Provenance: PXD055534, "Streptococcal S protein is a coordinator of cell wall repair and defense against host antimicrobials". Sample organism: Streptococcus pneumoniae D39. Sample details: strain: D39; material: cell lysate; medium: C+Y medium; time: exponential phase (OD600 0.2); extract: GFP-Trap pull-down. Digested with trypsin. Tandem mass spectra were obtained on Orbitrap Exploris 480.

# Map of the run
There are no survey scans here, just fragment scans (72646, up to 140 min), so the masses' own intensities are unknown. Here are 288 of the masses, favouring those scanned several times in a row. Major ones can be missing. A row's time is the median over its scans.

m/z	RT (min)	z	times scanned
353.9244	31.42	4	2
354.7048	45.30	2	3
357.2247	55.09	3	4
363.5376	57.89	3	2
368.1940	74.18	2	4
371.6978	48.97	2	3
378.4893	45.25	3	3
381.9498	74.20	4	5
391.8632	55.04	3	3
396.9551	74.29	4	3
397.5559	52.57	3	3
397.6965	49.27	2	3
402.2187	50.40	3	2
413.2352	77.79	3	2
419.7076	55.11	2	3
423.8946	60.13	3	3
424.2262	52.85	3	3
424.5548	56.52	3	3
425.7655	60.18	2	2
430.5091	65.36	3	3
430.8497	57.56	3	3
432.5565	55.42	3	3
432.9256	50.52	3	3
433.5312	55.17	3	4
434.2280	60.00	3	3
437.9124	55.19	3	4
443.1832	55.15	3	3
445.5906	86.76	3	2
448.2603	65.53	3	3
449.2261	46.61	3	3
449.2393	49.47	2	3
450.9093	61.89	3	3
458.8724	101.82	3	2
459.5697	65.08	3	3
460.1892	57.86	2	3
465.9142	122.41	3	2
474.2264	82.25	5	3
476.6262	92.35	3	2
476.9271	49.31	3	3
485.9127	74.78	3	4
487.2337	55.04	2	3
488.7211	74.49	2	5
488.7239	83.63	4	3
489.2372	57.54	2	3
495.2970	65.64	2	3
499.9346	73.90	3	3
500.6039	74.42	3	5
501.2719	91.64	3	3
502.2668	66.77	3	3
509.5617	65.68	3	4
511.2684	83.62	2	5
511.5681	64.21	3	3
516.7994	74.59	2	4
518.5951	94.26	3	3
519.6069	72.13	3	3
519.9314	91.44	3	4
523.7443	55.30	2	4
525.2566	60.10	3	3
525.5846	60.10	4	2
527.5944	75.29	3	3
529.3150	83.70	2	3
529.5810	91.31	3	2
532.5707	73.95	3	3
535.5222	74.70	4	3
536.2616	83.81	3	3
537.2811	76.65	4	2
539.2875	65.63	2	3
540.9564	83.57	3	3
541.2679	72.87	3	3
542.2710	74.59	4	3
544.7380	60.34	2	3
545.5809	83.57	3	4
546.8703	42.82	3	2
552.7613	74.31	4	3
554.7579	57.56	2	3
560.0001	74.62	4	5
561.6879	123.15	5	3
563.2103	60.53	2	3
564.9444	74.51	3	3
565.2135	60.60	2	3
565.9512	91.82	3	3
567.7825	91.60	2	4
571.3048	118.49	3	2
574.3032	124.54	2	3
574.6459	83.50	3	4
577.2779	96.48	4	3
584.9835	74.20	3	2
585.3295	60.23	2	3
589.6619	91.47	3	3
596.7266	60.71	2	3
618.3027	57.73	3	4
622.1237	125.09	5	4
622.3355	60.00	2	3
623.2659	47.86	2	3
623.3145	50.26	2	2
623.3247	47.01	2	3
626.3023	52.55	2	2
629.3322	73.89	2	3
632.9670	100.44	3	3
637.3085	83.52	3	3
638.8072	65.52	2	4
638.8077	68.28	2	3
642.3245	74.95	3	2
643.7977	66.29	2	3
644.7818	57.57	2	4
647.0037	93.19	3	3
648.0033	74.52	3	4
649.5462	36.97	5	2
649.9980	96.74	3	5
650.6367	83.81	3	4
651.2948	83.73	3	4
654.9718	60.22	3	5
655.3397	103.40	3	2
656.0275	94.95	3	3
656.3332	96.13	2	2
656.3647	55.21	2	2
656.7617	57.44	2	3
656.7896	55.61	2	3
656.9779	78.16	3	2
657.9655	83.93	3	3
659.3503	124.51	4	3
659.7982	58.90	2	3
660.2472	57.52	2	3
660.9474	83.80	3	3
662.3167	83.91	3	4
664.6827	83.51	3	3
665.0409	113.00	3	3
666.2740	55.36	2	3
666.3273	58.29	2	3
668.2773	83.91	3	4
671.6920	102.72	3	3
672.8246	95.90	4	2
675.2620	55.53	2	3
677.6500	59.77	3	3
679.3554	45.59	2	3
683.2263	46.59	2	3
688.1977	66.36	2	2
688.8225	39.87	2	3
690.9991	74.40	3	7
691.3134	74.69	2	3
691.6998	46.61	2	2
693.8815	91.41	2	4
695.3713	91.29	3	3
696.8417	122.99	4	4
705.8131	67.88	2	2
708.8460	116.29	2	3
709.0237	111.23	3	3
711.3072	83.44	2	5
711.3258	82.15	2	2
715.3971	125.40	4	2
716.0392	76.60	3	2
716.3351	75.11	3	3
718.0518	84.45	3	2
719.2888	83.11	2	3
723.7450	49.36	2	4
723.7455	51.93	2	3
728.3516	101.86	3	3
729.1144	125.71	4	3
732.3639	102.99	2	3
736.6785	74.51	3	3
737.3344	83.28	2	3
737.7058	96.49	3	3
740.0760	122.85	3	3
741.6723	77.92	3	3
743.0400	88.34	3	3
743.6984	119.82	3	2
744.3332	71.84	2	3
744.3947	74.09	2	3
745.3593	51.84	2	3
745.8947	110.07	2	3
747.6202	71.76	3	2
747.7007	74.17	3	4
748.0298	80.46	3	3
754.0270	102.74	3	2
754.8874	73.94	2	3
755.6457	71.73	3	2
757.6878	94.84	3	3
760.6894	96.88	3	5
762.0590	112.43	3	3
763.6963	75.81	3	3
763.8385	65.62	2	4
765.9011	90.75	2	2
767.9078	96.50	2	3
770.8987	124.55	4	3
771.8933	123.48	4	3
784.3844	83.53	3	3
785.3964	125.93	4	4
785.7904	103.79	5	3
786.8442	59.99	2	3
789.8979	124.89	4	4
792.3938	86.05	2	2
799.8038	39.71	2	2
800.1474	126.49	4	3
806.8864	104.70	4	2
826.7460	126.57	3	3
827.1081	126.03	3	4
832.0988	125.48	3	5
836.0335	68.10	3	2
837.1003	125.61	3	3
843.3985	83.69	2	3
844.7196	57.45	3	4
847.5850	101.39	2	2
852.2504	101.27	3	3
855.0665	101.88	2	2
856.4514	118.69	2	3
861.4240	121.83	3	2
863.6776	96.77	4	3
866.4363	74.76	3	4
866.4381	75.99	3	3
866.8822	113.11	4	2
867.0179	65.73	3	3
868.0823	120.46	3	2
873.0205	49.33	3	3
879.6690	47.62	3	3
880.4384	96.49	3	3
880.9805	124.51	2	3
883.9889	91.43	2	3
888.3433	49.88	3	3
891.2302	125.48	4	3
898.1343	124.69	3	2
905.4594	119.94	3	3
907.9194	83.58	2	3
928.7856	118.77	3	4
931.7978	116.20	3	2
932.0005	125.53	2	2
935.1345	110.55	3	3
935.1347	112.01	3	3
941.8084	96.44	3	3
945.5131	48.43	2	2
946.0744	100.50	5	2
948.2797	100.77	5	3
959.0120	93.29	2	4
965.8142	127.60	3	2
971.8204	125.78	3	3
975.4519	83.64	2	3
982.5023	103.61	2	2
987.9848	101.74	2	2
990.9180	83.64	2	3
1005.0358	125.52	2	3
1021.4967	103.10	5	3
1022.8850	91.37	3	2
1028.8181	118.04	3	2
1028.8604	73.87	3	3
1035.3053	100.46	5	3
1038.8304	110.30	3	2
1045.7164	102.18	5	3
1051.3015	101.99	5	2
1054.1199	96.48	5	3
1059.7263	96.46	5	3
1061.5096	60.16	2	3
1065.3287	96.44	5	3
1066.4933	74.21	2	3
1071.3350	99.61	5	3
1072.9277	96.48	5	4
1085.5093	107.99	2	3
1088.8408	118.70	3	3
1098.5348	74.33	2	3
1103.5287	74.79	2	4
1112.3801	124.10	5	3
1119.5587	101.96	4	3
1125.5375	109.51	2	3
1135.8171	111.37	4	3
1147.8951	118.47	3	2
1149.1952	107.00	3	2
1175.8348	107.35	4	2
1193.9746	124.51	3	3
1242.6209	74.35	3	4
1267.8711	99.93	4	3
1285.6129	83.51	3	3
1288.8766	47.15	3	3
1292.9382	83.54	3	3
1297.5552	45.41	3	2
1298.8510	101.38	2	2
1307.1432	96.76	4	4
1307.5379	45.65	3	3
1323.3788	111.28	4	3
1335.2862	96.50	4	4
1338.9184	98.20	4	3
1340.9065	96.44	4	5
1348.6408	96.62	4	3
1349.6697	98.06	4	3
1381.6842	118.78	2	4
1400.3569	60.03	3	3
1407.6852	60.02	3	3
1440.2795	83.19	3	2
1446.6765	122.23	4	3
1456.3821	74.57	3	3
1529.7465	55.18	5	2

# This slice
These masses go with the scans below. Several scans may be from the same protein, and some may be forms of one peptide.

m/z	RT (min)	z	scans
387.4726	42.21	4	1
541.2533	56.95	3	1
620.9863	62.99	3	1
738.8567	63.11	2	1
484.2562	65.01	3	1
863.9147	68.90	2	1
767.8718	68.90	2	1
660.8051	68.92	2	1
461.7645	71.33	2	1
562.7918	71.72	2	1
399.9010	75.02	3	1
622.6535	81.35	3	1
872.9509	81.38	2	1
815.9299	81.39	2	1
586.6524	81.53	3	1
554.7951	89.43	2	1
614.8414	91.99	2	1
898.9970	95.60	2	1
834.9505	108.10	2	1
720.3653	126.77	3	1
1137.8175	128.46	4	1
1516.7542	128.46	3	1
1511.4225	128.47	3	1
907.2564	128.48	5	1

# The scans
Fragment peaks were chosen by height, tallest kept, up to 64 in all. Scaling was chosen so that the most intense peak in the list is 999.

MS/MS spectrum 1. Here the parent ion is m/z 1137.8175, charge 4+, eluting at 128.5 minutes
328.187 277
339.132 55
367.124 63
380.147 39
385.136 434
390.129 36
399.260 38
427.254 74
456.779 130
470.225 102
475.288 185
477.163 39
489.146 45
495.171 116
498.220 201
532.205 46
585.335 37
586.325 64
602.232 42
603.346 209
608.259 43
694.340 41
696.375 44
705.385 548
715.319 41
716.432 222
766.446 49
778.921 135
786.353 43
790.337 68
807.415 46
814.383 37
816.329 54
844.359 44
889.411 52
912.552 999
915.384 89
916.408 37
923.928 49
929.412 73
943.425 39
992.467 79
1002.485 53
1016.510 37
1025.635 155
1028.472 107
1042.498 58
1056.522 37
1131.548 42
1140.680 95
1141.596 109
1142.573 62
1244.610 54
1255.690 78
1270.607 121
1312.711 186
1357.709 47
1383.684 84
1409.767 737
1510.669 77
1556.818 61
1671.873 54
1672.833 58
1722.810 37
Suggested sequence: VDLVDDEELLELVEM(+15.99)EIRDLLSEYDFPGDDLPVIQGSALK
Probability correct: 90%
Other contenders: none in contention
Annotation: y9+ = 912.552, y14+ = 1409.767, y14++ = 705.385, internal PGDD = 385.136, b3+ = 328.187, y7+ = 716.432, y6+ = 603.346, internal PGDDL = 498.220, y13+ = 1312.711, y5+ = 475.288, y10+ = 1025.635, y15++ = 778.921, y9++ = 456.779, b11+ = 1270.607, internal SEYD = 495.171, b9+ = 1028.472, b12+ = 1383.684, y12+ = 1255.690, b4+ = 427.254, y6-NH3+ = 586.325, y15+ = 1556.818, y16+ = 1671.873, internal DDEE = 489.146, y14-H2O++ = 696.375, b7+ = 786.353, internal SEY = 380.147, a4+ = 399.260, y6-H2O+ = 585.335

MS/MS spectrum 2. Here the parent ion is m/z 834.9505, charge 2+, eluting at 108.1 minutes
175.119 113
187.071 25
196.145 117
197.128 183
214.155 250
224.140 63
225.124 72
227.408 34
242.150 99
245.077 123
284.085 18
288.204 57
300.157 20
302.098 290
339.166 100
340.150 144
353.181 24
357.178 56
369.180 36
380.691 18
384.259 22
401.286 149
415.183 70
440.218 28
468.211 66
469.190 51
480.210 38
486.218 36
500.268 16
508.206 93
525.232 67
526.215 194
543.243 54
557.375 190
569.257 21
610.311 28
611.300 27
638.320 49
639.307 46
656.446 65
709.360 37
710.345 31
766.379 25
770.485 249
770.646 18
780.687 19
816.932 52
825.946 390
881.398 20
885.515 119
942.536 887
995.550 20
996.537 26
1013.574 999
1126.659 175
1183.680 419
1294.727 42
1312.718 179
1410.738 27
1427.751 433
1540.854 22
Suggested sequence: QLDEGLAGDNVGVLLR
Probability correct: 99%
Other contenders: none in contention
Annotation: y10+ = 1013.574, y9+ = 942.536, y14+ = 1427.751, y12+ = 1183.680, precursor-H2O++ = 825.946, internal DEG = 302.098, a2+ = 214.155, y7+ = 770.485, b5-NH3+ = 526.215, y5+ = 557.375, y13+ = 1312.718, y11+ = 1126.659, y3+ = 401.286, b3-NH3+ = 340.150, internal DE = 245.077, y8+ = 885.515, y1+ = 175.119, b3-H2O+ = 339.166, b2+ = 242.150, b2-NH3+ = 225.124, internal LDEG = 415.183, b5-H2O+ = 525.232, b4-H2O+ = 468.211, y6+ = 656.446, b2-H2O+ = 224.140, y2+ = 288.204, b3+ = 357.178, b5+ = 543.243, b4-NH3+ = 469.190, b6-H2O+ = 638.320, b6-NH3+ = 639.307, b7-H2O+ = 709.360, b4+ = 486.218, b7-NH3+ = 710.345, y14-NH3+ = 1410.738, y10-NH3+ = 996.537, internal EG = 187.071, b8-H2O+ = 766.379, y3-NH3+ = 384.259, internal EGL = 300.157, b9-H2O+ = 881.398, internal DEG-H2O = 284.085

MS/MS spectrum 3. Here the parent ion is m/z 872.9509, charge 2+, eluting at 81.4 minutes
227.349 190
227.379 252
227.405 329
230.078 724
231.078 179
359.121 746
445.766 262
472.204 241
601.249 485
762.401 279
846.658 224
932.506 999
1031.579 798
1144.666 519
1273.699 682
Suggested sequence: NDEIEIVGIKEETQK
Probability correct: 99%
Other contenders: none in contention
Annotation: y8+ = 932.506, y9+ = 1031.579, b3+ = 359.121, b2+ = 230.078, y11+ = 1273.699, y10+ = 1144.666, b5+ = 601.249, y6+ = 762.401, b4+ = 472.204

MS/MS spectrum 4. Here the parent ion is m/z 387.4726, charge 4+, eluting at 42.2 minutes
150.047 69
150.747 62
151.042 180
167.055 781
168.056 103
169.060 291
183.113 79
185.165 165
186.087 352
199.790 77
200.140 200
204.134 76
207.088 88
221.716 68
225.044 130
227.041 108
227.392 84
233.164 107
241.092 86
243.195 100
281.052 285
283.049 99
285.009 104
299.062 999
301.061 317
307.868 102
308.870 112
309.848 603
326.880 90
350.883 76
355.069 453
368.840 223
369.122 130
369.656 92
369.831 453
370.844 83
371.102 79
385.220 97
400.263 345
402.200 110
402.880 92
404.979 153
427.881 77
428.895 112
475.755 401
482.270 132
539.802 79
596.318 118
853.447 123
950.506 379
Suggested sequence: GQVIAKPGSINPHTK
Probability correct: 99%
Other contenders: none in contention
Annotation: y9++ = 475.755, y9+ = 950.506, b2+ = 186.087, b2-NH3+ = 169.060, y4+ = 482.270, y8+ = 853.447, y5+ = 596.318, y3+ = 385.220, y10++ = 539.802

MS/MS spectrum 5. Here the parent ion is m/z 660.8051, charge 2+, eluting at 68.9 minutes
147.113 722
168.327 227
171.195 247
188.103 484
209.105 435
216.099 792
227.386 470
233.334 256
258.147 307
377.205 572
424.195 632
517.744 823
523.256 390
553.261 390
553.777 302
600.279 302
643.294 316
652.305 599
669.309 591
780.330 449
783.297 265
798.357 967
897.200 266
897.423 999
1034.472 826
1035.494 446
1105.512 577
Suggested sequence: NTAHVEYETEK
Probability correct: 99%
Other contenders: none in contention
Annotation: y7+ = 897.423, y6+ = 798.357, y8+ = 1034.472, y8++ = 517.744, b2+ = 216.099, y1+ = 147.113, b4+ = 424.195, b6+ = 652.305, y5+ = 669.309, y9+ = 1105.512, y3+ = 377.205, a2+ = 188.103, y6-H2O+ = 780.330, internal AH = 209.105, b5+ = 523.256, y9++ = 553.261, y2-H2O+ = 258.147

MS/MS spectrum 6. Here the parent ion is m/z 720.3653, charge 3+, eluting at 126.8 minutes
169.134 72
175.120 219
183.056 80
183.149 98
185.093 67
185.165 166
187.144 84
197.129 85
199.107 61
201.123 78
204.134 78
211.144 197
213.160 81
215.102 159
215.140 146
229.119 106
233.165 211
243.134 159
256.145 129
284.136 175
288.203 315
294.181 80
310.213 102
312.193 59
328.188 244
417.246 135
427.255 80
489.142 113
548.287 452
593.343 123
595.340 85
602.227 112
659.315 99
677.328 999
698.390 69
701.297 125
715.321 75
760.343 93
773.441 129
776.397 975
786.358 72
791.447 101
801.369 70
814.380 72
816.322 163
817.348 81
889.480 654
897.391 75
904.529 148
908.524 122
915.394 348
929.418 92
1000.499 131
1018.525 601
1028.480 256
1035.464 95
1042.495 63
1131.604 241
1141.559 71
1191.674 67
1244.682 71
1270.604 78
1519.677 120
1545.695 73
Against scan 1, this peptide measures about 2389.17 Da lighter. The peaks in common include that scan's b3+, b4+, b7+, b9+ and b11+.
Suggested sequence: VDLVDDEELLELVEMEIR
Probability correct: 99%
Other contenders: none in contention
Annotation: y5+ = 677.328, y6+ = 776.397, y7+ = 889.480, y8+ = 1018.525, y4+ = 548.287, b8+ = 915.394, y2+ = 288.203, b9+ = 1028.480, b3+ = 328.188, y9+ = 1131.604, y1+ = 175.120, internal LV-CO = 185.165, internal EL = 243.134, b2+ = 215.102, internal EL-CO = 215.140, y3+ = 417.246, internal DL = 229.119, y5-H2O+ = 659.315, internal LV = 213.160, b4+ = 427.255, internal DL-CO = 201.123, b11+ = 1270.604, b8-H2O+ = 897.391, b7+ = 786.358, y10+ = 1244.682, b10+ = 1141.559

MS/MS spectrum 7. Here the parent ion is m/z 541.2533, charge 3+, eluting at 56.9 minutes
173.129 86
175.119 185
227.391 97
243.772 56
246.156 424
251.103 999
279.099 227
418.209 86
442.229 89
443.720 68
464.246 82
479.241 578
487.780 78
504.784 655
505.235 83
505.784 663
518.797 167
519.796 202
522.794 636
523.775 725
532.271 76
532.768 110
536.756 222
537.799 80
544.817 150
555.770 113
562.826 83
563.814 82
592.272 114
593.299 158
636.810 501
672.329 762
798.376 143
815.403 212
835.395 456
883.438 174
Suggested sequence: DYASIDAAPEERER
Probability correct: 99%
Other contenders: none in contention
Annotation: a2+ = 251.103, y12++ = 672.329, y8++ = 479.241, y11++ = 636.810, b2+ = 279.099, y9++ = 536.756, y6+ = 815.403, y1+ = 175.119, y10++ = 593.299, y6-NH3+ = 798.376, y7++ = 443.720

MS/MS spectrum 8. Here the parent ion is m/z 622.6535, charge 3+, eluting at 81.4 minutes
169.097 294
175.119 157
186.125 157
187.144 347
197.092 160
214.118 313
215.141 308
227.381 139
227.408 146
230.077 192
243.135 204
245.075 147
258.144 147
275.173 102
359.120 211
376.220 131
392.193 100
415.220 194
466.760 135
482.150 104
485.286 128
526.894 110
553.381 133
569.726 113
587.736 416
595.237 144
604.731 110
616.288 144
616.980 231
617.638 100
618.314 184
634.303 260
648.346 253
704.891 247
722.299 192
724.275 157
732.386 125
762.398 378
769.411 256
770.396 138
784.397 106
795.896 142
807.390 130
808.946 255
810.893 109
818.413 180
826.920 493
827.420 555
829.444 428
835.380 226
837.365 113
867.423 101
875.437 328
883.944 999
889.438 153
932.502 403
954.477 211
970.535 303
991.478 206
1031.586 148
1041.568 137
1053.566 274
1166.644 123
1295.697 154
Against scan 3, this peptide measures about 121.05 Da heavier. Shared peaks include that scan's y6+, y8+ and y9+. Moved by the same mass: scan 3's b5+ to 722.299 (b6+ here).
Suggested sequence: VNDEIEIVGIKEETQK with a sodium ion in place of a proton (+21.982 Da) (unlocalised)
Probability correct: 90%
Other contenders: none in contention
Annotation: y15++ = 883.944, y14++ 13C = 827.420, y14++ = 826.920, y8+ = 932.502, y6+ = 762.398, y15-NH3++ = 875.437, b2+ = 214.118, internal EI-CO = 215.141, y5+ = 634.303, y13++ = 769.411, y11++ = 648.346, y12++ = 704.891, precursor-NH3+++ = 616.980, b7+ = 835.380, internal NDE = 359.120, b9+ = 991.478, internal EI = 243.135, internal ND = 230.077, b6+ = 722.299, y14-NH3++ = 818.413, b2-NH3+ = 197.092, a2+ = 186.125, y11+ = 1295.697, y9+ = 1031.586, internal DE = 245.075, y2-NH3+ = 258.144, y5-H2O+ = 616.288, y8++ = 466.760, y3+ = 376.220, a7+ = 807.390, y2+ = 275.173

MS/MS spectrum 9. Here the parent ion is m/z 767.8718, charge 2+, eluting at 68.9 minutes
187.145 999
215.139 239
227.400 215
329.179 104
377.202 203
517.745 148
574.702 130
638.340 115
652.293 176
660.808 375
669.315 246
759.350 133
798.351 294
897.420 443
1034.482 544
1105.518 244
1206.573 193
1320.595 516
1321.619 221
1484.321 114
Relative to scan 5, the neutral mass is about 214.13 Da heavier. Recurring here: that scan's y3+, y5+, y6+, y7+, y8+, y8++ and y9+.
Suggested sequence: TINTAHVEYETEK
Probability correct: 99%
Other contenders: none in contention
Annotation: a2+ = 187.145, y8+ = 1034.482, y11+ = 1320.595, y7+ = 897.420, y11++ = 660.808, y6+ = 798.351, y5+ = 669.315, y9+ = 1105.518, b2+ = 215.139, y3+ = 377.202, y10+ = 1206.573, y5-NH3+ = 652.293, y8++ = 517.745, precursor-NH3++ = 759.350, b3+ = 329.179

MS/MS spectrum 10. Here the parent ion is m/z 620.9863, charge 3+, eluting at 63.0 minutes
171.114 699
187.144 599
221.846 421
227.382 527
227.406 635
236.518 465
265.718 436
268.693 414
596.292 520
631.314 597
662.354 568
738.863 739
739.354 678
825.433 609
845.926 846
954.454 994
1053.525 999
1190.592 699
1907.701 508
Suggested sequence: GITINTAHVEYETEKR
Probability correct: 90%
Other contenders: none in contention
Annotation: y8+ = 1053.525, y7+ = 954.454, y14++ = 845.926, y12++ = 738.863, b2+ = 171.114, y9+ = 1190.592, y10++ = 631.314, y5+ = 662.354

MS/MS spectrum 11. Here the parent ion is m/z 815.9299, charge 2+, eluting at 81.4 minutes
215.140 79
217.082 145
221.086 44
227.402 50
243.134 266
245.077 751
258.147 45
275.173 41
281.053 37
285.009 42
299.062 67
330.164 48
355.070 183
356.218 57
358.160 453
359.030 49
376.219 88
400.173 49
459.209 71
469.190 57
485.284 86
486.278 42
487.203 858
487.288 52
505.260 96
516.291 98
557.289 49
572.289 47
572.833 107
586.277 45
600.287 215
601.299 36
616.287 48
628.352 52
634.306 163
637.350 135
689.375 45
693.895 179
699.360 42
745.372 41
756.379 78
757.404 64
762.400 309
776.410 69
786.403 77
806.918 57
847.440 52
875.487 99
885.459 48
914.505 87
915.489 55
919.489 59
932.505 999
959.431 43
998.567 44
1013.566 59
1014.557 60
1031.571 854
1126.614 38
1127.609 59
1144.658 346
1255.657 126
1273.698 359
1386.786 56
Relative to scan 3, this peptide measures about 114.04 Da lighter. Shared peaks include that scan's y6+, y8+, y9+, y10+ and y11+. Moved by the same mass: scan 3's b3+ to 245.077 (b2+ here), b4+ to 358.160 (b3+ here), b5+ to 487.203 (b4+ here).
Suggested sequence: DEIEIVGIKEETQK
Probability correct: 99%
Other contenders: none in contention
Annotation: y8+ = 932.505, b4+ = 487.203, y9+ = 1031.571, b2+ = 245.077, b3+ = 358.160, y11+ = 1273.698, y10+ = 1144.658, y6+ = 762.400, internal EI = 243.134, b5+ = 600.287, y12++ = 693.895, y5+ = 634.306, a2+ = 217.082, y11++ = 637.350, b11+ = 1255.657, y10++ = 572.833, y7+ = 875.487, y9++ = 516.291, y4+ = 505.260, y3+ = 376.219, y8-H2O+ = 914.505, internal EI-CO = 215.140, b7+ = 756.379, a4+ = 459.209, y9-NH3+ = 1014.557, y9-H2O+ = 1013.566, b4-H2O+ = 469.190, internal IEI = 356.218, precursor-H2O++ = 806.918, y12+ = 1386.786, y8-NH3+ = 915.489, y11-H2O++ = 628.352, a3+ = 330.164, y5-H2O+ = 616.287, a5+ = 572.289, y2-NH3+ = 258.147, b6+ = 699.360, y6-NH3+ = 745.372, y2+ = 275.173, b10+ = 1126.614

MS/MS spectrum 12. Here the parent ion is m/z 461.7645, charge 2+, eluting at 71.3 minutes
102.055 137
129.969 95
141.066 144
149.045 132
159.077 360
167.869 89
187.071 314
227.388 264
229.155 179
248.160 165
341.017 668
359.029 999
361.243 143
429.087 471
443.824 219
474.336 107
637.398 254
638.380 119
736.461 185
Suggested sequence: GEVYILTK
Probability correct: 99%
Other contenders: none in contention
Annotation: a2+ = 159.077, b2+ = 187.071, y5+ = 637.398, y6+ = 736.461, y4-NH3++ = 229.155, y2+ = 248.160, y3+ = 361.243, imm(E) = 102.055, y4+ = 474.336

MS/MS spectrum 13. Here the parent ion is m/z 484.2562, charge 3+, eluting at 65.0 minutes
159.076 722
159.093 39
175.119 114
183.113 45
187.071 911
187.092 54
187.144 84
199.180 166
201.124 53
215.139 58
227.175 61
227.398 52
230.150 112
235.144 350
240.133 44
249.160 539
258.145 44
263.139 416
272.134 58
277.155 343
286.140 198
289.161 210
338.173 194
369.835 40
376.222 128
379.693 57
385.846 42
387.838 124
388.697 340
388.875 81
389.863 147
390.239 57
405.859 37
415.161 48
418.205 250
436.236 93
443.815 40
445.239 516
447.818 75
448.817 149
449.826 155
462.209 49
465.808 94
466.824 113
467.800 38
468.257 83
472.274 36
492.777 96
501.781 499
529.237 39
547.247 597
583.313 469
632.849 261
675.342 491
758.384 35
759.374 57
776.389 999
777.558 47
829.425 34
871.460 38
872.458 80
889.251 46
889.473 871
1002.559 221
Against scan 12, this peptide measures about 528.23 Da heavier. Recurring here: that scan's b2+. Shifted by that mass: that scan's y2+ to 776.389 (y7+ here), y3+ to 889.473 (y8+ here), y4+ to 1002.559 (y9+ here).
Suggested sequence: GEVYILTKEEGGR
Probability correct: 99%
Other contenders: none in contention
Annotation: y7+ = 776.389, b2+ = 187.071, y8+ = 889.473, a2+ = 159.076, y5+ = 547.247, internal YI-CO = 249.160, y8++ = 445.239, y9++ = 501.781, y6+ = 675.342, y10++ = 583.313, internal VY = 263.139, internal VY-CO = 235.144, internal YI = 277.155, y7++ = 388.697, y11++ = 632.849, y4+ = 418.205, y9+ = 1002.559, y3+ = 289.161, b3+ = 286.140, y6++ = 338.173, internal IL-CO = 199.180, internal VYI = 376.222, y1+ = 175.119, internal TK = 230.150, y9-H2O++ = 492.777, y8-H2O++ = 436.236, internal LT-CO = 187.144, internal IL = 227.175, y3-NH3+ = 272.134, internal LT = 215.139, internal YIL = 390.239, y7-H2O++ = 379.693, a3+ = 258.145, y5-H2O+ = 529.237, y8-H2O+ = 871.460, internal LTKE = 472.274, y7-H2O+ = 758.384

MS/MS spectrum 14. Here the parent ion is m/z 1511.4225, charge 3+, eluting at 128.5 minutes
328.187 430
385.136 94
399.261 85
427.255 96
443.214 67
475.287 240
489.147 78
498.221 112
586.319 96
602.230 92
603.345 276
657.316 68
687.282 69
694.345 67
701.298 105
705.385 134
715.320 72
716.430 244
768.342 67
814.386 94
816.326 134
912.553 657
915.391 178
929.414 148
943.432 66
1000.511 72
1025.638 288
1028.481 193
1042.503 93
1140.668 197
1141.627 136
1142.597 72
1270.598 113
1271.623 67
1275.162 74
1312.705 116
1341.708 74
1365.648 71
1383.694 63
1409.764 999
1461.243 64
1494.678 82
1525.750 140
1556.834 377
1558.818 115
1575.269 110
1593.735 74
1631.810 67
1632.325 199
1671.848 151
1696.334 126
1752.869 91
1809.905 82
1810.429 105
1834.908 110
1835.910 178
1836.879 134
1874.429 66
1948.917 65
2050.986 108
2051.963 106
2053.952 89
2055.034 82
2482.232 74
Compared with scan 1, the neutral mass is about 16.00 Da lighter. Shared peaks include scan 1's y7+, y9+, y10+, y13+, y14+, y14++, y15+ and y16+.
Suggested sequence: VDLVDDEELLELVEMEIRDLLSEYDFPGDDLPVIQGSALK
Probability correct: 99%
Other contenders: none in contention
Annotation: y14+ = 1409.764, y9+ = 912.553, b3+ = 328.187, y15+ = 1556.834, y10+ = 1025.638, y6+ = 603.345, y7+ = 716.430, y5+ = 475.287, y29++ 13C = 1632.325, y11+ = 1140.668, b9+ = 1028.481, y17+ 13C = 1835.910, b8+ = 915.391, y16+ = 1671.848, y27++ = 1525.750, y14++ = 705.385, y30++ = 1696.334, y13+ = 1312.705, b11+ = 1270.598, internal PGDDL = 498.221, y28++ = 1575.269, y17+ = 1834.908, y19+ = 2050.986, b4+ = 427.255, y6-NH3+ = 586.319, internal PGDD = 385.136, y31++ = 1752.869, a4+ = 399.261, internal DDEE = 489.147, b21+ = 2482.232, b6+ = 657.316, y29++ = 1631.810, internal DLVD = 443.214, b7-H2O+ = 768.342, y26++ = 1461.243, b12+ = 1383.694

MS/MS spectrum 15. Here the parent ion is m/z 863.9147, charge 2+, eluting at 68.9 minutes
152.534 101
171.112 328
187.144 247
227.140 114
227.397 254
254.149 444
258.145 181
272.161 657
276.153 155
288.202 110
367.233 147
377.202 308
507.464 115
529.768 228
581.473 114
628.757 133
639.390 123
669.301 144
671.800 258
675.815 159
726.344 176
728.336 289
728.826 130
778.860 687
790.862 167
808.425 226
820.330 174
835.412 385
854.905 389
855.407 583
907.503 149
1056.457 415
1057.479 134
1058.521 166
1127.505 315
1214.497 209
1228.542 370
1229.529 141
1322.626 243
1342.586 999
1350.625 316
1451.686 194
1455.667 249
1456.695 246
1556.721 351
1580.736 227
Compared with scan 10, the neutral mass is about 134.12 Da lighter. Shared peaks include scan 10's b2+. Shifted by that mass, divided by the ion's charge: that scan's y7+ to 820.330 (y6+ here), y9+ to 1056.457 (y8+ here), y12++ to 671.800 (y11++ here), y14++ to 778.860 (y13++ here).
Suggested sequence: GITINTAHVEYETEK with a sodium ion in place of a proton (+21.982 Da); the site is not settled
Probability correct: 90%
Other contenders: none in contention
Annotation: y11+ = 1342.586, y13++ = 778.860, b3+ = 272.161, precursor-NH3++ = 855.407, b3-H2O+ = 254.149, y8+ = 1056.457, precursor-H2O++ = 854.905, y14++ = 835.412, y10+ = 1228.542, y13+ = 1556.721, b2+ = 171.112, b12+ = 1350.625, y9+ = 1127.505, y3+ = 377.202, y12++ = 728.336, y11++ = 671.800, y12+ = 1455.667, a12+ = 1322.626, b10++ = 529.768, b14+ = 1580.736, b8+ = 808.425, b13+ = 1451.686, y2-H2O+ = 258.145, b13++ = 726.344, y6+ = 820.330, b14++ = 790.862, b10+ = 1058.521, b12++ = 675.815, y2+ = 276.153, b9+ = 907.503, b4-H2O+ = 367.233, y5+ = 669.301

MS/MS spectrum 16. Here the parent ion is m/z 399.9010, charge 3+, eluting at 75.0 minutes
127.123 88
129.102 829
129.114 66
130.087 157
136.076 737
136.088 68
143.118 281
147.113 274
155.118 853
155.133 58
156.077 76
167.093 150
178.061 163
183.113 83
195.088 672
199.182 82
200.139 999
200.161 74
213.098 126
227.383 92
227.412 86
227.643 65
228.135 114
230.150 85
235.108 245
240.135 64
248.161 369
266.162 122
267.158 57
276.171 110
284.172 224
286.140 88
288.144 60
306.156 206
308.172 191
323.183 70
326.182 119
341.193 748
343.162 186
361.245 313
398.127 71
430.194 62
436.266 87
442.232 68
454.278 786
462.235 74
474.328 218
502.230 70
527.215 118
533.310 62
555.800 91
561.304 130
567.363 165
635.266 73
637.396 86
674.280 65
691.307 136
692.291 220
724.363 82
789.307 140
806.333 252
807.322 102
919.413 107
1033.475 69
Against scan 12, this peptide measures about 275.17 Da heavier. The peaks in common include scan 12's y2+, y3+, y4+ and y5+. Moved by the same mass: that scan's b2+ to 462.235 (b4+ here).
Suggested sequence: FKGEVYILTK
Probability correct: 99%
Other contenders: none in contention
Annotation: y1-H2O+ = 129.102, imm(Y) = 136.076, y2+ = 248.161, y3+ = 361.245, y1+ = 147.113, y4+ = 474.328, y1-NH3+ = 130.087, b5+ = 561.304, b2+ = 276.171, internal GEV = 286.140, y5+ = 637.396, y2-H2O+ = 230.150, b6+ = 724.363, b4+ = 462.235, a5+ = 533.310

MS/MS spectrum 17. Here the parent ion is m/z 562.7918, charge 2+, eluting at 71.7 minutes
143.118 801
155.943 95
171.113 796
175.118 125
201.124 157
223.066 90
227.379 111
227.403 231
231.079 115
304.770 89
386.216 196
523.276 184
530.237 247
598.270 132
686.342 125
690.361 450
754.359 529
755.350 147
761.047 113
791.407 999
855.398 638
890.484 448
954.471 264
Suggested sequence: AVVTGVEM(+15.99)FR
Probability correct: 99%
Other contenders: none in contention
Annotation: y7-CH4SO+ = 791.407, a2+ = 143.118, b2+ = 171.113, y7+ = 855.398, y6+ = 754.359, y8+ = 954.471, internal VT = 201.124, y4+ = 598.270, y1+ = 175.118

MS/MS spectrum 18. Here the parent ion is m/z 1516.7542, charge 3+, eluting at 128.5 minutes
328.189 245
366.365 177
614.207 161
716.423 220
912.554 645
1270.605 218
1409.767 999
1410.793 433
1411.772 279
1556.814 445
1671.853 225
The same neutral mass as scan 1, in a different charge state and at about the same time. Recurring here: that scan's b3+, b11+, y7+, y9+, y14+, y15+ and y16+.
Suggested sequence: VDLVDDEELLELVEM(+15.99)EIRDLLSEYDFPGDDLPVIQGSALK
Probability correct: 60%
Other contenders: none in contention
Annotation: y14+ = 1409.767, y9+ = 912.554, y15+ = 1556.814, b3+ = 328.189, y16+ = 1671.853, y7+ = 716.423, b11+ = 1270.605

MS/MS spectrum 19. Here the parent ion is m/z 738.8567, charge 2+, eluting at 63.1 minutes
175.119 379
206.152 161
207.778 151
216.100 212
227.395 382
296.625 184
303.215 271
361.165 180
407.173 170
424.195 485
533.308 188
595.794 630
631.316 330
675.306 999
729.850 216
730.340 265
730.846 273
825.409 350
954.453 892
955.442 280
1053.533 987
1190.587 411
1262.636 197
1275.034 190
Compared with scan 5, this peptide measures about 156.10 Da heavier. Recurring here: scan 5's b2+ and b4+. Moved by the same mass: scan 5's y1+ to 303.215 (y2+ here), y3+ to 533.308 (y4+ here), y5+ to 825.409 (y6+ here), y6+ to 954.453 (y7+ here), y7+ to 1053.533 (y8+ here).
Suggested sequence: NTAHVEYETEKR
Probability correct: 99%
Other contenders: none in contention
Annotation: y8+ = 1053.533, y7+ = 954.453, y9++ = 595.794, b4+ = 424.195, y9+ = 1190.587, y1+ = 175.119, y6+ = 825.409, y10++ = 631.316, precursor-NH3++ 13C = 730.846, y2+ = 303.215, precursor-NH3++ = 730.340, precursor-H2O++ = 729.850, b2+ = 216.100, y4+ = 533.308, b4-NH3+ = 407.173

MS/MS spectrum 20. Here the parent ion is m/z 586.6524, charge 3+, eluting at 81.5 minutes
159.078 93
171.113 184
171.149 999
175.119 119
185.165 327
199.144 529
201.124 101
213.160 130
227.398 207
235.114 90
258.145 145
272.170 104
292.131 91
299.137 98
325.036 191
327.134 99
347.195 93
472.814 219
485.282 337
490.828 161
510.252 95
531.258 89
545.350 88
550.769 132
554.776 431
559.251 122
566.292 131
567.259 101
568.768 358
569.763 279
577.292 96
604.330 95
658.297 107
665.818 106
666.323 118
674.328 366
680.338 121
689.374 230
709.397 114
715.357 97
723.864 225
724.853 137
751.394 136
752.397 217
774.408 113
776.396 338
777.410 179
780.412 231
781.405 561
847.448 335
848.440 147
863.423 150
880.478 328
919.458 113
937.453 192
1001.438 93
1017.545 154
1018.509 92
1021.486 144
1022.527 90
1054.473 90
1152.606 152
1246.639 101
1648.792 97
Suggested sequence: VVIVTDNHVASLYAEK
Probability correct: 99%
Other contenders: none in contention
Annotation: a2+ = 171.149, y7+ = 781.405, b2+ = 199.144, y12++ = 674.328, y8+ = 880.478, y14++ = 780.412, y13++ = 723.864, y9+ = 1017.545, y2-H2O+ = 258.145, y10++ = 566.292, y12-NH3++ 13C = 666.323, y12-NH3++ = 665.818, y13-NH3++ = 715.357, y4+ = 510.252, y3+ = 347.195

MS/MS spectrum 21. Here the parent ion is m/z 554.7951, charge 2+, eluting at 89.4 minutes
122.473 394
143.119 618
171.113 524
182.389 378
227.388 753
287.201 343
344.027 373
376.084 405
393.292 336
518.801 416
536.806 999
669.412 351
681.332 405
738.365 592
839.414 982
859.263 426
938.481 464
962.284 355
Compared with scan 17, the neutral mass is about 15.99 Da lighter. Recurring here: that scan's b2+. Shifted by that mass: that scan's y6+ to 738.365, y7+ to 839.414, y8+ to 938.481.
Suggested sequence: AVVTGVEMFR
Probability correct: 90%
Other contenders: none in contention
Annotation: y7+ = 839.414, a2+ = 143.119, y6+ = 738.365, b2+ = 171.113, y8+ = 938.481

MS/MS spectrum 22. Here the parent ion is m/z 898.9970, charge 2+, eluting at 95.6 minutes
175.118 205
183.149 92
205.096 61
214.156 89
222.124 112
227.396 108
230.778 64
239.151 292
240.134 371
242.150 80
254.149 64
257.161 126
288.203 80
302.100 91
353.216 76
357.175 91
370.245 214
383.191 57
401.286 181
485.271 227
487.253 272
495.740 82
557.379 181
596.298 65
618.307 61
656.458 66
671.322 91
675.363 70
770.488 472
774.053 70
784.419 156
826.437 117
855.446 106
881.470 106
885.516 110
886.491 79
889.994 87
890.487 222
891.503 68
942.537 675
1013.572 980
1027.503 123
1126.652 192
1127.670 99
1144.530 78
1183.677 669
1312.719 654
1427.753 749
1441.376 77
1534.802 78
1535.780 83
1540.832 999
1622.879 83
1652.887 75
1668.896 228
Against scan 2, the neutral mass is about 128.09 Da heavier. Shared peaks include that scan's y7+, y8+, y9+, y10+, y11+, y12+, y13+ and y14+. Moved by the same mass: that scan's b2+ to 370.245 (b3+ here), b3+ to 485.271 (b4+ here).
Suggested sequence: KQLDEGLAGDNVGVLLR
Probability correct: 99%
Other contenders: none in contention
Annotation: y15+ = 1540.832, y10+ = 1013.572, y14+ = 1427.753, y9+ = 942.537, y12+ = 1183.677, y13+ = 1312.719, y7+ = 770.488, b2-NH3+ = 240.134, b2-H2O+ = 239.151, y16+ = 1668.896, b4+ = 485.271, precursor-NH3++ = 890.487, b3+ = 370.245, y1+ = 175.118, y11+ = 1126.652, y5+ = 557.379, y3+ = 401.286, b7+ = 784.419, b2+ = 257.161, b10+ = 1027.503, y16-NH3++ = 826.437, y8+ = 885.516, b8+ = 855.446, internal DEG = 302.100, internal QLD = 357.175, internal QL-CO = 214.156, precursor-H2O++ = 889.994, b16+ = 1622.879, internal QL = 242.150, y2+ = 288.203, b3-NH3+ = 353.216, b5-H2O+ = 596.298

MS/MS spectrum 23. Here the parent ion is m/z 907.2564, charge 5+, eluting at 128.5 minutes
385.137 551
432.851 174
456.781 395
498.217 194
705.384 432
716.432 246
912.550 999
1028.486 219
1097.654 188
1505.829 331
Same neutral mass as scan 14, at another charge and at about the same time. Shared peaks include scan 14's b9+, y7+, y9+ and y14++.
Suggested sequence: VDLVDDEELLELVEMEIRDLLSEYDFPGDDLPVIQGSALK
Probability correct: 60%
Other contenders: none in contention
Annotation: y9+ = 912.550, internal PGDD = 385.137, y14++ = 705.384, y9++ = 456.781, y7+ = 716.432, b9+ = 1028.486, internal PGDDL = 498.217

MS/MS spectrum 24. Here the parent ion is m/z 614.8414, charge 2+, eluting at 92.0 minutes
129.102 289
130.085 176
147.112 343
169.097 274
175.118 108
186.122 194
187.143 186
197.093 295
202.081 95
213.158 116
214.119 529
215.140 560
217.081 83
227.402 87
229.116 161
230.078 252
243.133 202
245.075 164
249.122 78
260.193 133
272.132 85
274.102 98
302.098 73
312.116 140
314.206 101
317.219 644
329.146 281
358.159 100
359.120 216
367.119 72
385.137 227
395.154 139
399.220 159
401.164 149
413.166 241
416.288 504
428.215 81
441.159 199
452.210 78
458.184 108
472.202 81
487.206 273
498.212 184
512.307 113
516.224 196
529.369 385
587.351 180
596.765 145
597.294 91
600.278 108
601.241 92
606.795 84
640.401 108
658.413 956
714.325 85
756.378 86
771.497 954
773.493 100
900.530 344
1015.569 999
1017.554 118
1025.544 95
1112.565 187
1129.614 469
Suggested sequence: VNDEIEIVGIK
Probability correct: 99%
Other contenders: none in contention
Annotation: y9+ = 1015.569, y6+ = 658.413, y7+ = 771.497, y3+ = 317.219, internal EI-CO = 215.140, b2+ = 214.119, y4+ = 416.288, y10+ = 1129.614, y5+ = 529.369, y8+ = 900.530, y1+ = 147.112, b2-NH3+ = 197.093, y1-H2O+ = 129.102, b3+ = 329.146, internal DEIE = 487.206, internal ND = 230.078, internal NDE = 359.120, internal EI = 243.133, b4-NH3+ = 441.159, a2+ = 186.122, y10-NH3+ = 1112.565, y1-NH3+ = 130.085, internal DE = 245.075, b3-NH3+ = 312.116, y2+ = 260.193, internal IV = 213.158, y6-H2O+ = 640.401, b4+ = 458.184, internal DEI = 358.159, internal ND-CO = 202.081, internal DE-CO = 217.081, internal NDEI = 472.202

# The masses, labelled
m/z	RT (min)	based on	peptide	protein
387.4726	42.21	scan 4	GQVIAKPGSINPHTK	tuf
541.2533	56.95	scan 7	DYASIDAAPEERER	tuf
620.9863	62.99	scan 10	GITINTAHVEYETEKR	tuf
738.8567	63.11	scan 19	NTAHVEYETEKR	tuf
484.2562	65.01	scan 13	GEVYILTKEEGGR	tuf
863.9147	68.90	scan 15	GITINTAHVEYETEK with a sodium ion in place of a proton (+21.982 Da) (unlocalised)	tuf
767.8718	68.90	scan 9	TINTAHVEYETEK	tuf
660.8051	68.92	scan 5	NTAHVEYETEK	tuf
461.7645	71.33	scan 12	GEVYILTK	tuf
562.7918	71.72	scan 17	AVVTGVEM(+15.99)FR	tuf
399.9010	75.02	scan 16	FKGEVYILTK	tuf
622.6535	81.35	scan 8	VNDEIEIVGIKEETQK plus a sodium ion in place of a proton (+21.982 Da), site not determined	tuf
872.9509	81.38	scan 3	NDEIEIVGIKEETQK	tuf
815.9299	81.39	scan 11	DEIEIVGIKEETQK	tuf
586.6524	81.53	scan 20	VVIVTDNHVASLYAEK	aroB
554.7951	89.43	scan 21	AVVTGVEMFR	tuf
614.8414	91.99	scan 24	VNDEIEIVGIK	tuf
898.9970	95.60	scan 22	KQLDEGLAGDNVGVLLR	tuf
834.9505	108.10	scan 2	QLDEGLAGDNVGVLLR	tuf
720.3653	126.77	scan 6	VDLVDDEELLELVEMEIR	tuf
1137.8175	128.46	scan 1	VDLVDDEELLELVEM(+15.99)EIRDLLSEYDFPGDDLPVIQGSALK	tuf
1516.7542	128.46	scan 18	VDLVDDEELLELVEM(+15.99)EIRDLLSEYDFPGDDLPVIQGSALK (uncertain)	tuf, if the peptide is right
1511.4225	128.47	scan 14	VDLVDDEELLELVEMEIRDLLSEYDFPGDDLPVIQGSALK	tuf
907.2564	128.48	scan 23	VDLVDDEELLELVEMEIRDLLSEYDFPGDDLPVIQGSALK (uncertain)	tuf, if the peptide is right

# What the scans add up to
- Scans 1, 2, 3, 4, 5, 6, 7, 8, 9, 10, 11, 12, 13, 14, 15, 16, 17, 19, 21, 22 and 24: 19 peptides of Elongation factor Tu (tuf, Q04N79). These scans cover residues 49-78, 141-180, 242-284 and 294-323 of its 398 residues. Scans 18 and 23 may belong here too.